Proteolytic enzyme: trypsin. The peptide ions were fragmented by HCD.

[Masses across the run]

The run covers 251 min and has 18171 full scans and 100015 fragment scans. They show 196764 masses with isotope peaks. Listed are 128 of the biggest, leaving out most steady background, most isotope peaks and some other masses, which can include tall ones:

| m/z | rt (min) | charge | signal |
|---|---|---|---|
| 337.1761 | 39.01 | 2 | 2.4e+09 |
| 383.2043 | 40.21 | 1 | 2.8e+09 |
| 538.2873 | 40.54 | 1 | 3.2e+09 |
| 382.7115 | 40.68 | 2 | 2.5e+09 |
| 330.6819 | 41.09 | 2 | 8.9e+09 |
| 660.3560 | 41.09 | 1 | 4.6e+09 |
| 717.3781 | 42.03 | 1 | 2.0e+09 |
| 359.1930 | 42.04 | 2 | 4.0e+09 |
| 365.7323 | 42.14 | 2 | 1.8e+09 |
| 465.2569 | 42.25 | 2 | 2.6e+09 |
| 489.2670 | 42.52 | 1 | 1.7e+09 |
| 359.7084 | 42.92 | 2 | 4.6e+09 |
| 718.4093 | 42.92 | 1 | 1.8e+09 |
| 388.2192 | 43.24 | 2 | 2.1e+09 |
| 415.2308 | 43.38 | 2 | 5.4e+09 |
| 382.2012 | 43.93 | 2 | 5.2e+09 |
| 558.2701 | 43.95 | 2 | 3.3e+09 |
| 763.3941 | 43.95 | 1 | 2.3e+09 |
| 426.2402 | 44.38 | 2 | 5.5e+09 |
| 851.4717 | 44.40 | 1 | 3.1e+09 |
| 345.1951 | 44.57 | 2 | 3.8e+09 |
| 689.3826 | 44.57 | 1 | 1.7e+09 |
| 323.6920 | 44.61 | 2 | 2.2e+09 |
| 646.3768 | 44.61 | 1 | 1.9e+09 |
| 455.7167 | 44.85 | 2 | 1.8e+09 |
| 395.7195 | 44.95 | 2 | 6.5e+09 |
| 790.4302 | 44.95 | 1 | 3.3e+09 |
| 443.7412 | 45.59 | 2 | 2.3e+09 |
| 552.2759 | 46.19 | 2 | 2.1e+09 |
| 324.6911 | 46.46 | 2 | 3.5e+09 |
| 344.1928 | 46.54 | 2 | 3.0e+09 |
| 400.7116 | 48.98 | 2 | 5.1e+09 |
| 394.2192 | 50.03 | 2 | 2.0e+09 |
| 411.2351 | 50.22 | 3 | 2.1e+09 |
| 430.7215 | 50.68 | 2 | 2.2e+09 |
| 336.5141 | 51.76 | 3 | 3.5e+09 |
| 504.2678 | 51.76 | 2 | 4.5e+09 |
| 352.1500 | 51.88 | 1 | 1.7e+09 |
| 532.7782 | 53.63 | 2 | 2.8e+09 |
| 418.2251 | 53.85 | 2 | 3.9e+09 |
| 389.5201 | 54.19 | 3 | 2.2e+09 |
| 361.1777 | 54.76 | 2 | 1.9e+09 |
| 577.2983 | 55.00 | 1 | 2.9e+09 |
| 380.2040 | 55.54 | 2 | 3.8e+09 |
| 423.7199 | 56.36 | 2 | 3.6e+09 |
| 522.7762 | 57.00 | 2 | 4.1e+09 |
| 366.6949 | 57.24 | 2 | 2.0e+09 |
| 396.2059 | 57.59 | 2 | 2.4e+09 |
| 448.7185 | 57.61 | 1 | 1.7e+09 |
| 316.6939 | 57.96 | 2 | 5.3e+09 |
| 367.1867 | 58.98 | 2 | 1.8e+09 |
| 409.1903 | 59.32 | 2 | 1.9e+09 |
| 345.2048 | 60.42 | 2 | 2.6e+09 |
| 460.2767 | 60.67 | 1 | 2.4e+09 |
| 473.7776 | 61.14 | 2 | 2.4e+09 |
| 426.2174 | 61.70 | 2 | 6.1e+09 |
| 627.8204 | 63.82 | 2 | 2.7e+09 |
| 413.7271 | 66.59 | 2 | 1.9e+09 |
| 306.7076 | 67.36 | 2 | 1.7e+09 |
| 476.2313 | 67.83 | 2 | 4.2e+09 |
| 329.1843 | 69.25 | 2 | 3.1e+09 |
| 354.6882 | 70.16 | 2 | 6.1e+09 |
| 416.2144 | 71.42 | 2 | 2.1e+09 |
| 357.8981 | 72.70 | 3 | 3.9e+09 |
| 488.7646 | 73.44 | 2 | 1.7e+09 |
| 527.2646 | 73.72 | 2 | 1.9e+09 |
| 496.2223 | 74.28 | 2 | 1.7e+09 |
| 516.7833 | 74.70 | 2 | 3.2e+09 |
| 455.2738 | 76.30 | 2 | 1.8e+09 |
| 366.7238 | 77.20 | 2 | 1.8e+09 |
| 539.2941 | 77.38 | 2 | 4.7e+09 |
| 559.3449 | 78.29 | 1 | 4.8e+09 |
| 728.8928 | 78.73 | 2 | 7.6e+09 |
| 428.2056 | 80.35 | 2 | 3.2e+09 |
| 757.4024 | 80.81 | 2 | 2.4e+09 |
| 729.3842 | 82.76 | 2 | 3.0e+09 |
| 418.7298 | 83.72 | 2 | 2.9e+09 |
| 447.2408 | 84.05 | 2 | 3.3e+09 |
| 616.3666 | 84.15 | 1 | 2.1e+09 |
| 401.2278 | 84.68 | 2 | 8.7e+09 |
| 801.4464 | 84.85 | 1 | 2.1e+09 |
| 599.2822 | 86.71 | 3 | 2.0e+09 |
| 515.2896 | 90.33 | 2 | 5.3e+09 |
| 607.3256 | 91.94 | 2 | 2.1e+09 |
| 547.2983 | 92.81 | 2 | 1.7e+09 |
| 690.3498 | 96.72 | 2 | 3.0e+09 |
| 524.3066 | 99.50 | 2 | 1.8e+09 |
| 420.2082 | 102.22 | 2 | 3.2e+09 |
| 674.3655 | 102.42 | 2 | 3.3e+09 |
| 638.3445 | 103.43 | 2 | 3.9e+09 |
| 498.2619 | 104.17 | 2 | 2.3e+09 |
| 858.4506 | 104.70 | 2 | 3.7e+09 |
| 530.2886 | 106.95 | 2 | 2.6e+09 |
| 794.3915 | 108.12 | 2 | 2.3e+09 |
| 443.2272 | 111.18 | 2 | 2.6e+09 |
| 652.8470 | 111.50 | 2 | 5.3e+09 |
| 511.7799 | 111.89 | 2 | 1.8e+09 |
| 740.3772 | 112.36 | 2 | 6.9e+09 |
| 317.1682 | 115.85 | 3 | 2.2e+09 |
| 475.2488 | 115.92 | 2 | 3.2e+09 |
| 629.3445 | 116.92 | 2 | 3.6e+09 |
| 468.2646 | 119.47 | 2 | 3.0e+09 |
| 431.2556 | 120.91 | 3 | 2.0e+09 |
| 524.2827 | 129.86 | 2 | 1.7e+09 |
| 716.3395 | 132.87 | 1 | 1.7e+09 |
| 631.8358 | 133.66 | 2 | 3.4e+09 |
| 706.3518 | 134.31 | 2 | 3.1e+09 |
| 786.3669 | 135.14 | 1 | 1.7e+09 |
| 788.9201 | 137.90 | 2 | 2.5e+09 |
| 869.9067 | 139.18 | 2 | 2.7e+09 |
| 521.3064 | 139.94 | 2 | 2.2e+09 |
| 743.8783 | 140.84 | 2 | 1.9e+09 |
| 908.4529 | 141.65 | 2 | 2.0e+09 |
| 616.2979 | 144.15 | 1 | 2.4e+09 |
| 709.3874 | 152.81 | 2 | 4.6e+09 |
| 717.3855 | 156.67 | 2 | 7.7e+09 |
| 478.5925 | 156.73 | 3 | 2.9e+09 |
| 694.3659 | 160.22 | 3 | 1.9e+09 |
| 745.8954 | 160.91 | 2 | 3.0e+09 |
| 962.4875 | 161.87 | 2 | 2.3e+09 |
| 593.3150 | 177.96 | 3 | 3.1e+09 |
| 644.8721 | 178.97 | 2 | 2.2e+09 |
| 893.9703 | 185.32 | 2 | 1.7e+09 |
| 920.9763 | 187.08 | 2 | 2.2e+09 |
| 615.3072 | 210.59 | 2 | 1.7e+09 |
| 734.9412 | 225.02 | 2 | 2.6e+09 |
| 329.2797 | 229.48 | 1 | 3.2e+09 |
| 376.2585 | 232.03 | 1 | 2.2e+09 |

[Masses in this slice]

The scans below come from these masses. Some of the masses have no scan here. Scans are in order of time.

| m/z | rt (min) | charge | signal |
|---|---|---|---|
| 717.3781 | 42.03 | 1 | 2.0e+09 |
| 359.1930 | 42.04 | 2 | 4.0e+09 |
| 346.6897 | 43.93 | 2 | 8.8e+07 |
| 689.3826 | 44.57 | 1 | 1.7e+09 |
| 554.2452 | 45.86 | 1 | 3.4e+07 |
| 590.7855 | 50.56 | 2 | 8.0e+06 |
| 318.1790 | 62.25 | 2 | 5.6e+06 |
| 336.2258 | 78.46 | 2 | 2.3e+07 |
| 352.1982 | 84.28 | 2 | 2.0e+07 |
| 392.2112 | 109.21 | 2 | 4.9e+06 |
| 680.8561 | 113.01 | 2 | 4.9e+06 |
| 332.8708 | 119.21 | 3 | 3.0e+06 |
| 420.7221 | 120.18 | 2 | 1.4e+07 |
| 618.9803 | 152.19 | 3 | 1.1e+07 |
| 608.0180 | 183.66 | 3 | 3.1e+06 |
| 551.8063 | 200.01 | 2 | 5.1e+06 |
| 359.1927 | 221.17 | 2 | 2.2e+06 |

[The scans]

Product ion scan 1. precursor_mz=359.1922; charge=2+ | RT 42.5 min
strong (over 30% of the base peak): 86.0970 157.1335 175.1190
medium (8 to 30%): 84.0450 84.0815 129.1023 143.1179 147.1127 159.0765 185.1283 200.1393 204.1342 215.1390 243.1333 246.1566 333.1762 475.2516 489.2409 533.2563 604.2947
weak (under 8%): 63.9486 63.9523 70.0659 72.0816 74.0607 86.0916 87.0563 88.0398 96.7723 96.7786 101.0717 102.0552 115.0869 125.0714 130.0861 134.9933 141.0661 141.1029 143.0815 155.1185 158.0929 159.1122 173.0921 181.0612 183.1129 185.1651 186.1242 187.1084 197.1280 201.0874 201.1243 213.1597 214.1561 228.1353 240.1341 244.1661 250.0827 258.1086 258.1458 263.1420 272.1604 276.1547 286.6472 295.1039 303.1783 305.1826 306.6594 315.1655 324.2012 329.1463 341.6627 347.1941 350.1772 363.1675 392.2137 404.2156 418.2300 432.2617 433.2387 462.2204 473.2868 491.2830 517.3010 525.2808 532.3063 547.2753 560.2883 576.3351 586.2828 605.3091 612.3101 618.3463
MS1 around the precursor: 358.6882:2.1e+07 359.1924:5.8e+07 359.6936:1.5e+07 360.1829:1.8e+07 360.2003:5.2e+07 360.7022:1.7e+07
Assigned peaks:
imm. L/I	86.0970
a2	157.1335
y1-H2O	129.1023
y1	147.1127
y5	533.2563
imm. K-NH3	84.0815
b2	185.1283
imm. E-H2O	84.0450
y6	604.2947
y1-NH3	130.0861
imm. E	102.0552
y4	418.2300
imm. D	88.0398
int. ADAA	329.1463
y6-H2O	586.2828
y2-H2O	258.1458
a3	272.1604
int. ADA	258.1086
y3	347.1941
y2	276.1547
Matches: {"IADAAEK": "firm, 99%"}

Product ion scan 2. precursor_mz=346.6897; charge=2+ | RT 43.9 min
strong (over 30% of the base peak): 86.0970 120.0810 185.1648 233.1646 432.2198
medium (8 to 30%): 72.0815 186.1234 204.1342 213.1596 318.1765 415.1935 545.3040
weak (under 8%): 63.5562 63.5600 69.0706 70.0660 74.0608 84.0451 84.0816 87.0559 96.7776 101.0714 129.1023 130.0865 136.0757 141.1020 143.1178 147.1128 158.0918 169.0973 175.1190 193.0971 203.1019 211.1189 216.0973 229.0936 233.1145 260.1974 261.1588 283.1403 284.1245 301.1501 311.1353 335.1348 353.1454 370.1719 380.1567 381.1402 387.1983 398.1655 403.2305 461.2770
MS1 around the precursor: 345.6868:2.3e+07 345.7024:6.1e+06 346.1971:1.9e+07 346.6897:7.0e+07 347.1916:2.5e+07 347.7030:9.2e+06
Assigned peaks: none
Matches: unassigned

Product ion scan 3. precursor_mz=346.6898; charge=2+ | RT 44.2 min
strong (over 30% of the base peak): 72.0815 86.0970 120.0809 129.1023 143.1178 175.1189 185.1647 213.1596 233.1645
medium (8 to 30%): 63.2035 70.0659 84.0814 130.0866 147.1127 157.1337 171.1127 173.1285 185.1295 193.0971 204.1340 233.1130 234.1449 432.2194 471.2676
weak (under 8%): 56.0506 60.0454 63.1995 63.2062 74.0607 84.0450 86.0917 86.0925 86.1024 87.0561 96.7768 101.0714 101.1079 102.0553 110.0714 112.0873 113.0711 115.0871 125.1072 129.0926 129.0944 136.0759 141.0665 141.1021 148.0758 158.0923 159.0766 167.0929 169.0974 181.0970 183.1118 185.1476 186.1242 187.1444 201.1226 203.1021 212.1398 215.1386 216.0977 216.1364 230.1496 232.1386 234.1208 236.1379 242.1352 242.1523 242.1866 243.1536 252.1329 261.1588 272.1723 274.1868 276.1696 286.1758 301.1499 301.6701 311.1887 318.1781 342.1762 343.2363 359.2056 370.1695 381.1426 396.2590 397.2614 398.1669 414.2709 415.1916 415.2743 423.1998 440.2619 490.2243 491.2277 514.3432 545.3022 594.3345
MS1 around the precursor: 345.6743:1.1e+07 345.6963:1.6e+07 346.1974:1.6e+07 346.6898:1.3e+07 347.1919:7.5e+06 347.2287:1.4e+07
Assigned peaks: none
Matches: unassigned

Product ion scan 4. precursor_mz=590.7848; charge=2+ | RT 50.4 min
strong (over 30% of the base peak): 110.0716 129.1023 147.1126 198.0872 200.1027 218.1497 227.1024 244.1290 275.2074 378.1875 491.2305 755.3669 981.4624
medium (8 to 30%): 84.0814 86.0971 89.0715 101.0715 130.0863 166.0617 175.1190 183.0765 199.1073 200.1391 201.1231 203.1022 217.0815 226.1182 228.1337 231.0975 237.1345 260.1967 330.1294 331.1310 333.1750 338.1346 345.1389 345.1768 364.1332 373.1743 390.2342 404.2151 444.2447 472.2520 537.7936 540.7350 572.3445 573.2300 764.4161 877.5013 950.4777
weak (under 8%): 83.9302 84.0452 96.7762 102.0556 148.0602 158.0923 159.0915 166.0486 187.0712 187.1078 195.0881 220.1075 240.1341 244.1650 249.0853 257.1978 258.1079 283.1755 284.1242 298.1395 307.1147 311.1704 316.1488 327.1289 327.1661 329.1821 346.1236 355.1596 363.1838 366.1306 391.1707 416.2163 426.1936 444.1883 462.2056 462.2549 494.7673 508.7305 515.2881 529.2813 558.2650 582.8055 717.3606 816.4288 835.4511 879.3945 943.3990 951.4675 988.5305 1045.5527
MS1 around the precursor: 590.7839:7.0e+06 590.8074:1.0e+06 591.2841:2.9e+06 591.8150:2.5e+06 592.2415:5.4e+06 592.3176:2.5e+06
Assigned peaks:
y7	755.3669
y9	981.4624
y7²⁺	378.1875
b2	200.1027
y9²⁺	491.2305
b2-NH3	183.0765
y1	175.1190
y4	472.2520
imm. Q	101.0715
int. EPA	298.1395
imm. E-H2O	84.0452
imm. E	102.0556
y1-NH3	158.0923
int. Q[+0.9840]PG	284.1242
b4	426.1936
int. QPQ[+0.9840]	355.1596
Matches: {"AQPQ[+0.9840]PGEPAER": "speculative, 30%", "other": "fair, 70%"}

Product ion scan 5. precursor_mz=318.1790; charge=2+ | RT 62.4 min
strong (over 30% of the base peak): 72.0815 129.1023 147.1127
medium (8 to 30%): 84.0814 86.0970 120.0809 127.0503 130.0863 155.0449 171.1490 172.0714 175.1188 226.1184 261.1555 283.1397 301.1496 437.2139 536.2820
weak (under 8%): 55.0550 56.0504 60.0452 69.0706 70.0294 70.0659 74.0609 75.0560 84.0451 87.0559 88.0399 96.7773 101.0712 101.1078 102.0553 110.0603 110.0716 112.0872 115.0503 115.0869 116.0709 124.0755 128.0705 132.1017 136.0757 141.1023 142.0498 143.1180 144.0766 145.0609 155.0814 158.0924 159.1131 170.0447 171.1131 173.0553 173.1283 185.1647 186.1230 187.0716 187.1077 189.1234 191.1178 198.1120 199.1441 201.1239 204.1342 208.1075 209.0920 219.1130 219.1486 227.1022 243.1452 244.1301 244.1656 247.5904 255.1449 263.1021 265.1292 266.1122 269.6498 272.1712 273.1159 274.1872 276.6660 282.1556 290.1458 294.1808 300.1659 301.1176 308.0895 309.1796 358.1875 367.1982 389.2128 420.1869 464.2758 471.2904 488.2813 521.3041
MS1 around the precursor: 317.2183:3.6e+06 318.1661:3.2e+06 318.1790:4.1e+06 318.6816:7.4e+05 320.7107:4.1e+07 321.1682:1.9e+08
Assigned peaks: none
Matches: none found

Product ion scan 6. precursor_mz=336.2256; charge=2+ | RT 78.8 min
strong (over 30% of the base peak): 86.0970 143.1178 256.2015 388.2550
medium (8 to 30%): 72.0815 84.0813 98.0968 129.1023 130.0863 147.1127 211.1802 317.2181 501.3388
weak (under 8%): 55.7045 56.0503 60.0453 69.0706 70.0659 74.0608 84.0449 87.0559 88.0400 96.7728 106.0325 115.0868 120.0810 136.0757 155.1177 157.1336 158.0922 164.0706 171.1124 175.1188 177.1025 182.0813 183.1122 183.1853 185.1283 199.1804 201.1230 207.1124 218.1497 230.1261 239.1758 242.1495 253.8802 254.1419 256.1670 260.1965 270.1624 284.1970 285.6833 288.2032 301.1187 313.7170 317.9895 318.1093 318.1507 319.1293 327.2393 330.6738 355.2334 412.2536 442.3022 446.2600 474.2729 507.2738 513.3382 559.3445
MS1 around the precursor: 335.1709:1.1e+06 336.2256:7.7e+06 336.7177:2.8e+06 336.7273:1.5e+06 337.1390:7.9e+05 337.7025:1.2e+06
Assigned peaks:
a2	143.1178
imm. L/I	86.0970
y4	388.2550
a3	256.2015
y5	501.3388
y1	147.1127
y1-H2O	129.1023
imm. K-NH3	84.0813
y1-NH3	130.0863
y3	317.2181
imm. V	72.0815
int. IAG	242.1495
y2	260.1965
a4	327.2393
b3	284.1970
b4	355.2334
int. IA-CO	157.1336
b2	171.1124
int. IA	185.1283
b5	412.2536
Matches: {"AVIAGLK": "fair, 70%", "other": "speculative, 30%"}

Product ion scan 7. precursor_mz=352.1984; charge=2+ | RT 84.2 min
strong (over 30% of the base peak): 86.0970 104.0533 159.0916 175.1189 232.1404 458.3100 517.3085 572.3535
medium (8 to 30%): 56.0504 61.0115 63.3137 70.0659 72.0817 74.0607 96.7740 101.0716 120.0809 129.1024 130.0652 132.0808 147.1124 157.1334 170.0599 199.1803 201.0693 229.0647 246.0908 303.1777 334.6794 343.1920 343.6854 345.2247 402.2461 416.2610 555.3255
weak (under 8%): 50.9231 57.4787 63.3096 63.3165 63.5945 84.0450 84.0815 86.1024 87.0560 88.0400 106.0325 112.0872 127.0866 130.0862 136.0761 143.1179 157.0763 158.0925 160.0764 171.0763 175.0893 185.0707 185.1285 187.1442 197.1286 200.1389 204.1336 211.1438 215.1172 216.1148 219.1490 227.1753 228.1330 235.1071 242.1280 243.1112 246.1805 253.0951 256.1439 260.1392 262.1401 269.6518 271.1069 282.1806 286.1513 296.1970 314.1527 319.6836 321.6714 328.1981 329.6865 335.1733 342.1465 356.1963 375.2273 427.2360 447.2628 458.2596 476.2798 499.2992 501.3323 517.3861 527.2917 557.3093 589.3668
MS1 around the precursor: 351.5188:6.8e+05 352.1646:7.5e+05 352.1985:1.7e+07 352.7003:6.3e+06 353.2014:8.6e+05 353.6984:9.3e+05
Assigned peaks:
imm. M	104.0533
imm. L/I	86.0970
y1	175.1189
y2	232.1404
y3	345.2247
p-H2O²⁺	343.1920
p-NH3²⁺	343.6854
imm. V	72.0817
y4	402.2461
y2-NH3	215.1172
y1-NH3	158.0925
imm. R-NH3	112.0872
y3-NH3	328.1981
int. GLG	228.1330
Matches: {"VMAGLGR": "tentative, 40%", "other": "tentative, 60%"}

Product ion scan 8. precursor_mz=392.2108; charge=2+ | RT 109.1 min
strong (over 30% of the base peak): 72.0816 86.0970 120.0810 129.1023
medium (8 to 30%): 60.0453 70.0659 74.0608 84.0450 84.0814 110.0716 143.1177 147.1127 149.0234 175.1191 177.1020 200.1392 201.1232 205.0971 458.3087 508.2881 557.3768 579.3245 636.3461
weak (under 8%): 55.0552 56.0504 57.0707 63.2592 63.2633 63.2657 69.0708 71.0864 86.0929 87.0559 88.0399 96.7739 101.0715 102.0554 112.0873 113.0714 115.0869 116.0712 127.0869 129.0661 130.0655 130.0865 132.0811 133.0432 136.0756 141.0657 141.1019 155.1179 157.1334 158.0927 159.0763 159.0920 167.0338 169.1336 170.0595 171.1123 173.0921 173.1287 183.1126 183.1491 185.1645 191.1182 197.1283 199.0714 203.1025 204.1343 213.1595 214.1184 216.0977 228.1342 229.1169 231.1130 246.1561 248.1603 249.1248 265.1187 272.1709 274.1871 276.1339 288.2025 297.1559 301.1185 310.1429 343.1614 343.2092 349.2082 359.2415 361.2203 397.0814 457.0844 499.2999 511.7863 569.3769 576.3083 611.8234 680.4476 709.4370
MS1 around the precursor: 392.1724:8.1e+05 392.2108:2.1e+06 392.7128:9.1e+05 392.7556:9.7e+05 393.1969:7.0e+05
Assigned peaks:
imm. F	120.0810
imm. V	72.0816
y1	175.1191
b2	205.0971
y6	636.3461
y4	508.2881
imm. S	60.0453
y5	579.3245
a2	177.1020
y3	361.2203
b3	276.1339
y1-NH3	158.0927
imm. R-NH3	112.0873
y3-H2O	343.2092
y2	274.1871
Matches: {"FGAFSVR": "firm, 99%"}

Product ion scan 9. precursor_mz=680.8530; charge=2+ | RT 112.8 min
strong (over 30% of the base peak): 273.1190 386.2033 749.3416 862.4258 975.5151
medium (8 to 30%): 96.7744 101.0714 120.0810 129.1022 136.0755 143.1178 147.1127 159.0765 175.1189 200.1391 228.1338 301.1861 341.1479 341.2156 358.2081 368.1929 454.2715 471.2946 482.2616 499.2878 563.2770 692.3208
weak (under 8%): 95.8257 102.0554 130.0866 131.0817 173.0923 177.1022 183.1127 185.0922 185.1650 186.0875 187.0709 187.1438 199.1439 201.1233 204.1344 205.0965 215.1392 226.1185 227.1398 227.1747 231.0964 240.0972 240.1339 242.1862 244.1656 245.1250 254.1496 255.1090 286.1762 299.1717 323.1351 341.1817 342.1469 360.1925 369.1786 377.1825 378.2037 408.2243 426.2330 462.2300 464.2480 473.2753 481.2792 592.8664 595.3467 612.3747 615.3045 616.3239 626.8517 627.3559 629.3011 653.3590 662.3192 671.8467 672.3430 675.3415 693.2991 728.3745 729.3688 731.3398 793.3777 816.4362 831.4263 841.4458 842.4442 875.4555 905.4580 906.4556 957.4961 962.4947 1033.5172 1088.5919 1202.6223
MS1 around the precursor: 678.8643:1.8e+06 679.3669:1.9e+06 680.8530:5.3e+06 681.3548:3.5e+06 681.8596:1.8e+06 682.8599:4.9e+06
Assigned peaks:
y7	749.3416
y8	862.4258
y9	975.5151
b4	386.2033
b3	273.1190
b5	499.2878
y1	175.1189
a4	358.2081
b5-NH3	482.2616
int. NL-CO	200.1391
y5	563.2770
int. NL	228.1338
y6	692.3208
b2	159.0765
b4-H2O	368.1929
int. NLL	341.2156
a5	471.2946
y10	1088.5919
b5-H2O	481.2792
a2	131.0817
int. AN	186.0875
imm. E	102.0554
y4	462.2300
int. ANL	299.1717
p-NH3²⁺	672.3430
b6	612.3747
a3	245.1250
p-H2O²⁺	671.8467
int. GE	187.0709
b3-H2O	255.1090
int. LL	227.1747
int. ET	231.0964
b4-NH3	369.1786
b6-NH3	595.3467
y9-H2O	957.4961
Matches: {"SANLLIGETSAER": "good, 90%"}

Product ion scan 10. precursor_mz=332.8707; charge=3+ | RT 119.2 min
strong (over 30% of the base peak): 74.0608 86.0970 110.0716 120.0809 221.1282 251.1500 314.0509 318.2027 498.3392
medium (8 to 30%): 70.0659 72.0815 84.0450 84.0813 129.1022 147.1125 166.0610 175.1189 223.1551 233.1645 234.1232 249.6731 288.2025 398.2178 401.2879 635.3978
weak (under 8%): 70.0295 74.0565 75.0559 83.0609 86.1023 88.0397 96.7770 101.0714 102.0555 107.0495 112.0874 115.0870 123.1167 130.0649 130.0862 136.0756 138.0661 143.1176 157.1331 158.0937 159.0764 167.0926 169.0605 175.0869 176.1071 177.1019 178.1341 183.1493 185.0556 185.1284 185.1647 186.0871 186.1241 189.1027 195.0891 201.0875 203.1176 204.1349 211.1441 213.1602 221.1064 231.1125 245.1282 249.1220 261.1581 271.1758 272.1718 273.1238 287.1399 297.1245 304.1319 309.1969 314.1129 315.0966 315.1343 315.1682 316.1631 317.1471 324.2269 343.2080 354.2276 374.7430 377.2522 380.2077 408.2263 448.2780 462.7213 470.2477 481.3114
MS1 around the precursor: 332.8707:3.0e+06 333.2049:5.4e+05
Assigned peaks:
y4	498.3392
imm. H	110.0716
imm. F	120.0809
a2	221.1282
a1	74.0608
imm. L/I	86.0970
int. LH	251.1500
y5²⁺	318.2027
y1	175.1189
imm. P	70.0659
y4²⁺	249.6731
int. LH-CO	223.1551
int. FL-CO	233.1645
y5	635.3978
int. FLH	398.2178
y2	288.2025
y3	401.2879
y7²⁺	448.2780
y6²⁺	374.7430
int. FL	261.1581
y1-NH3	158.0937
int. PL-CO	183.1493
int. PL	211.1441
b2	249.1220
y4-NH3	481.3114
imm. R-NH3	112.0874
b2-H2O	231.1125
y2-NH3	271.1758
int. PLL	324.2269
Matches: {"TFLHPLLR": "firm, 99%"}

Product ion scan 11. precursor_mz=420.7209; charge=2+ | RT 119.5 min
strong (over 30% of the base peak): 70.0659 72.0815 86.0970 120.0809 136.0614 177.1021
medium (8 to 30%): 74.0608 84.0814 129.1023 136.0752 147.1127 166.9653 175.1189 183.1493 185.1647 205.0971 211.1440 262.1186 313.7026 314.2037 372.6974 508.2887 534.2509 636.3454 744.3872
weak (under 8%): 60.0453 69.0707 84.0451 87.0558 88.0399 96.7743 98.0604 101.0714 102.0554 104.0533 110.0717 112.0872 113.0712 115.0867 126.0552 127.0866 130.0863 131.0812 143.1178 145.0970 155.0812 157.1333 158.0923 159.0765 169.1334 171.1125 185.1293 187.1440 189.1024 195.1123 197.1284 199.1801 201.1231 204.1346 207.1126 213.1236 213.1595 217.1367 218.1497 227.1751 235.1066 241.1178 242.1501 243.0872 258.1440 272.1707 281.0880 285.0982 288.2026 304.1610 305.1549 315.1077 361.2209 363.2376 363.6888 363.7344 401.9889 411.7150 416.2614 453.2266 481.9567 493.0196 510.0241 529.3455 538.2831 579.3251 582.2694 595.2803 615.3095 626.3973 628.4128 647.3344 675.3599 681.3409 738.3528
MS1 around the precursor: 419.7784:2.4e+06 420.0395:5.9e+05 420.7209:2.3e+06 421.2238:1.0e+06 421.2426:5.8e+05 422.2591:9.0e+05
Against scan 8, this peptide measures about 57.02 Da heavier. The peaks in common include scan 8's y1, y3, y4, y5 and y6. Moved by the same mass: scan 8's b2 to 262.1186 (b3 here).
Assigned peaks:
a2	177.1021
imm. F	120.0809
imm. V	72.0815
y1	175.1189
y6	636.3454
b2	205.0971
y4	508.2887
b3	262.1186
p-H2O²⁺	411.7150
y1-NH3	158.0923
imm. R-NH3	112.0872
y3	361.2209
y5	579.3251
imm. S	60.0453
Matches: {"GFGAFSVR": "firm, 98%"}

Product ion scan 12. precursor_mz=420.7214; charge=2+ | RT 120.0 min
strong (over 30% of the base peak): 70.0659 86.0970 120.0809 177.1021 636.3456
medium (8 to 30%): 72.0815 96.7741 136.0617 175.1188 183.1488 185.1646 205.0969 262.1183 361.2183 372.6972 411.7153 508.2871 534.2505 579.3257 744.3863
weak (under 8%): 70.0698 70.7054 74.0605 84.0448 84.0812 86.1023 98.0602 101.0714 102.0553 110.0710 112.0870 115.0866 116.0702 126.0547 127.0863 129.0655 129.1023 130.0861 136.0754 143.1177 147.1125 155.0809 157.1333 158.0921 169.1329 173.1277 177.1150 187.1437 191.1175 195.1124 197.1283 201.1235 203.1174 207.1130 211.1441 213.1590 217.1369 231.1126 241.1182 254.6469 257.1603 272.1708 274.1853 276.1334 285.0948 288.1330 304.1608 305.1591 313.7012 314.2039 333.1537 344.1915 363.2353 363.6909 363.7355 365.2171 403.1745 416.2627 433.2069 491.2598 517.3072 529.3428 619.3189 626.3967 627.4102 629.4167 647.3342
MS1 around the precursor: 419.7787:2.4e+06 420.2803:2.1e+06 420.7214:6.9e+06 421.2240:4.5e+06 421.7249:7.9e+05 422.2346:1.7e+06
The same precursor as scan 11 and at about the same time. Shared peaks include that scan's b2, b3, y1, y3, y4, y5 and y6.
Assigned peaks:
a2	177.1021
imm. F	120.0809
y6	636.3456
b2	205.0969
y4	508.2871
y1	175.1188
b3	262.1183
imm. V	72.0815
p-H2O²⁺	411.7153
y3	361.2183
y5	579.3257
a4	305.1591
y1-NH3	158.0921
int. GA-CO	101.0714
imm. R-NH3	112.0870
y6-NH3	619.3189
y2	274.1853
int. GA	129.0655
y3-NH3	344.1915
y4²⁺	254.6469
y4-NH3	491.2598
y2-NH3	257.1603
b4	333.1537
int. FGA	276.1334
Matches: {"GFGAFSVR": "firm, 99%"}

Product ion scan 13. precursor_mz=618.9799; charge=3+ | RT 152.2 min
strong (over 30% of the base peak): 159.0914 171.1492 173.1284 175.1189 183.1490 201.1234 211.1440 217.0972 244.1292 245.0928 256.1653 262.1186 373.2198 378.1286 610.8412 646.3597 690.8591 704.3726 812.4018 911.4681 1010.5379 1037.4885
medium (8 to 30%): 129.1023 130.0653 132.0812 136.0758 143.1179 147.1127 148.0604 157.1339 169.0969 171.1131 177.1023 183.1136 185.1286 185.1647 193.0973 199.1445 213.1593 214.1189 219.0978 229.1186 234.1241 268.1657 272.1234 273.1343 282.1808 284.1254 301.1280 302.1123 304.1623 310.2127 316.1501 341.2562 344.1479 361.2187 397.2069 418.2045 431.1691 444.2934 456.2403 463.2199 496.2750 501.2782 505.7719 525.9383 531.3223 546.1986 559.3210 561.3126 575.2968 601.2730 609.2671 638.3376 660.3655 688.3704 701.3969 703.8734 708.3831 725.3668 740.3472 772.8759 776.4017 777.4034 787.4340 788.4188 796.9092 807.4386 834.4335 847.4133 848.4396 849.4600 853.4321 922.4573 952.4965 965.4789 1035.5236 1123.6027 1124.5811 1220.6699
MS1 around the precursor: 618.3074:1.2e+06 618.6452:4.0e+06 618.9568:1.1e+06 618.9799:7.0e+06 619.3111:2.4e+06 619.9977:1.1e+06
Assigned peaks:
y11²⁺	610.8412
y7	812.4018
y8	911.4681
b2	262.1186
y9	1010.5379
imm. W	159.0914
y12²⁺	646.3597
y3	373.2198
y1	175.1189
b2-NH3	245.0928
y13²⁺ M+1	704.3726
y13²⁺	703.8734
y6	725.3668
y11	1220.6699
y9²⁺	505.7719
y5	638.3376
y14²⁺	796.9092
b3-NH3	431.1691
int. PLV	310.2127
y4	501.2782
a2	234.1241
b4-NH3	546.1986
int. APL	282.1808
y8²⁺	456.2403
int. DAPL	397.2069
int. DAP	284.1254
Matches: {"FNWDAPLVVSSHQPTR with an M+1 precursor": "firm, 99%"}

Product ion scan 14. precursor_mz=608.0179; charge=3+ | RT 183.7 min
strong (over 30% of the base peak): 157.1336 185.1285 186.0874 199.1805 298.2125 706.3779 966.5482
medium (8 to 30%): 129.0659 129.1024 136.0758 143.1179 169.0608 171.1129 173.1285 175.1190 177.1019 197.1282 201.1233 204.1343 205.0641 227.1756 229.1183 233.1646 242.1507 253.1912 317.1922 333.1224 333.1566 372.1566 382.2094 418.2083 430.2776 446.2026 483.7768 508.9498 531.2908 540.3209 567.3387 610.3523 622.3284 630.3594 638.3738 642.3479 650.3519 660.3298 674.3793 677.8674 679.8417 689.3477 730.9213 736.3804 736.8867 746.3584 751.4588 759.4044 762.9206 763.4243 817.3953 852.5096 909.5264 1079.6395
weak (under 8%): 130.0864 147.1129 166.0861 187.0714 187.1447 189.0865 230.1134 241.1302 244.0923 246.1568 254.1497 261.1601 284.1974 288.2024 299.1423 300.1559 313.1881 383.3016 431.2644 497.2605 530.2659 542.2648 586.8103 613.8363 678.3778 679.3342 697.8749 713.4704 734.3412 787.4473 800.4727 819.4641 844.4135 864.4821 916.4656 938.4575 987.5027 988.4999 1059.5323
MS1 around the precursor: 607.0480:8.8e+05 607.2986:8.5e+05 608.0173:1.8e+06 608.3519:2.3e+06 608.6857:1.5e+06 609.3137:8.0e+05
Assigned peaks:
b2	185.1285
y15²⁺	706.3779
y10	966.5482
b3	298.2125
a2	157.1336
int. LI-CO	199.1805
y16²⁺ M+1	763.4243
y1	175.1190
y16²⁺	762.9206
y9	909.5264
y11	1079.6395
y5	567.3387
y6	638.3738
y3	317.1922
int. GSGM	333.1224
int. IG-CO	143.1179
y10²⁺	483.7768
y7	751.4588
y14²⁺	677.8674
y11²⁺	540.3209
y4	430.2776
int. LI	227.1756
y16³⁺	508.9498
int. IG	171.1129
y8	852.5096
y2	246.1568
y17²⁺	819.4641
int. LIG	284.1974
Matches: {"IALIGSGMIGGTLAHIAAR": "firm, 99%"}

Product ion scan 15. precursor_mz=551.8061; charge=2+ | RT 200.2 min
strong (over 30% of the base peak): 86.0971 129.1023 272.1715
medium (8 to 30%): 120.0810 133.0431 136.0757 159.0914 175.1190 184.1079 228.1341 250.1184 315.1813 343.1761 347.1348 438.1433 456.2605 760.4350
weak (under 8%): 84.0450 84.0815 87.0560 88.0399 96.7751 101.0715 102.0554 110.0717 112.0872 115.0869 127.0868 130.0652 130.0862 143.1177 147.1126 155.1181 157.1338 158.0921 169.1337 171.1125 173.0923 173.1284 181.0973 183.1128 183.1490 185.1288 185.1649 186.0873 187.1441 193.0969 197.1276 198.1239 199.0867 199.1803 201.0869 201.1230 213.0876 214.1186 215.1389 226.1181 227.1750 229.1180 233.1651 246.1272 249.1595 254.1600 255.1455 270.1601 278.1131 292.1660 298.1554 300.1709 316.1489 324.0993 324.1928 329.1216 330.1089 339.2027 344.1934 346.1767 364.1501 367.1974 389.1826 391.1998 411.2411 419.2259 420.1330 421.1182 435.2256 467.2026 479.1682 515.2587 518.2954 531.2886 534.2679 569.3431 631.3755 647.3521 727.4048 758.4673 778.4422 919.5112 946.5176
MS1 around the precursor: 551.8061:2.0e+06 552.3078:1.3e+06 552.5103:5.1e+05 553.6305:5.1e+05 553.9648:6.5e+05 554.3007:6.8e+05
Assigned peaks:
imm. L/I	86.0971
a2	315.1813
b2	343.1761
y6	760.4350
y1	175.1190
b3	456.2605
y5	647.3521
imm. E-H2O	84.0450
imm. E	102.0554
y4	534.2679
y1-NH3	158.0921
b4	569.3431
imm. D	88.0399
imm. R-NH3	112.0872
Matches: {"[+57.0215]-REIIDMLR": "tentative, 50%", "RE[+57.0215]IIDMLR": "tentative, 40%"}

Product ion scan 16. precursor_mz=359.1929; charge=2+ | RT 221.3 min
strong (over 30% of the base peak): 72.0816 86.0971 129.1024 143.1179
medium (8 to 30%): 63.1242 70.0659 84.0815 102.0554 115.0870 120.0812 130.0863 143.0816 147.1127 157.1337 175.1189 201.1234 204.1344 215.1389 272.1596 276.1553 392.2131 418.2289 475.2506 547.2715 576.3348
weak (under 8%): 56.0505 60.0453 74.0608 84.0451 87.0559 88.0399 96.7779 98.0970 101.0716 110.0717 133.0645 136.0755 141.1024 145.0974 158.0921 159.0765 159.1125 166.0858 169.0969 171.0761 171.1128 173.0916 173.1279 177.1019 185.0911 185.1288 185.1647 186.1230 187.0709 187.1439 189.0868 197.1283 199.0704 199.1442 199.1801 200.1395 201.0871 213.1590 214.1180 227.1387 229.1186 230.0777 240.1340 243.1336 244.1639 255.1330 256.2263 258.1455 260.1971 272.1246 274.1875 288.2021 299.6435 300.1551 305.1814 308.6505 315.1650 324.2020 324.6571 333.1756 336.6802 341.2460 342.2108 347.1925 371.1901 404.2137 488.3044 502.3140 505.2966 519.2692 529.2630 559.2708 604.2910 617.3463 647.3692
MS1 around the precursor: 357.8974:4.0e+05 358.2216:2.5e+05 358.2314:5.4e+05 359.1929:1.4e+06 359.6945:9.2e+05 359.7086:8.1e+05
The same precursor as scan 1, but 179 min later. Shared peaks include scan 1's b2, y1, y2, y3, y4 and y6.
Assigned peaks:
imm. L/I	86.0971
y1-H2O	129.1024
y4	418.2289
y1	147.1127
imm. K-NH3	84.0815
a3	272.1596
y1-NH3	130.0863
a2	157.1337
imm. E	102.0554
y2	276.1553
y3	347.1925
y2-H2O	258.1455
imm. E-H2O	84.0451
b2	185.1288
b3	300.1551
y6	604.2910
imm. D	88.0399
int. AAE	272.1246
b4	371.1901
Matches: {"IADAAEK": "firm, 99%"}
Probable second peptide in the scan: AAAISTGK, 2+, precursor 359.71. Ions: b2 143.0816, y2 204.1344, b3 214.1180, y3 305.1814, y4 392.2131, y5 505.2966, y6 576.3348, y7 647.3692

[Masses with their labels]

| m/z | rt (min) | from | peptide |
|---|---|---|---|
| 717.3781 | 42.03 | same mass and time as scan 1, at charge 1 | IADAAEK |
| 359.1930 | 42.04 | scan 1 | IADAAEK |
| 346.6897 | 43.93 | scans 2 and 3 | unknown |
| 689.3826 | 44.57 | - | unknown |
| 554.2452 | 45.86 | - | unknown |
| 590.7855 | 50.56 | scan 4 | AQPQ[+0.9840]PGEPAER (only a guess) |
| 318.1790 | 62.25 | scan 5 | unknown |
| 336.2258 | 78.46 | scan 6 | AVIAGLK (uncertain) |
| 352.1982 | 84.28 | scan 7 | VMAGLGR (only a guess) |
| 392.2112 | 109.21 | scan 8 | FGAFSVR |
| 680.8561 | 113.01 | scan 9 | SANLLIGETSAER |
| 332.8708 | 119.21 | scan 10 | TFLHPLLR |
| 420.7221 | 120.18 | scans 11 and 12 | GFGAFSVR |
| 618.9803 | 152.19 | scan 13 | FNWDAPLVVSSHQPTR with an M+1 precursor |
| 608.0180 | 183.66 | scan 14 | IALIGSGMIGGTLAHIAAR |
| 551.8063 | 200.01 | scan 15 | [+57.0215]-REIIDMLR (site uncertain) |
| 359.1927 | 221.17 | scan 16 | IADAAEK |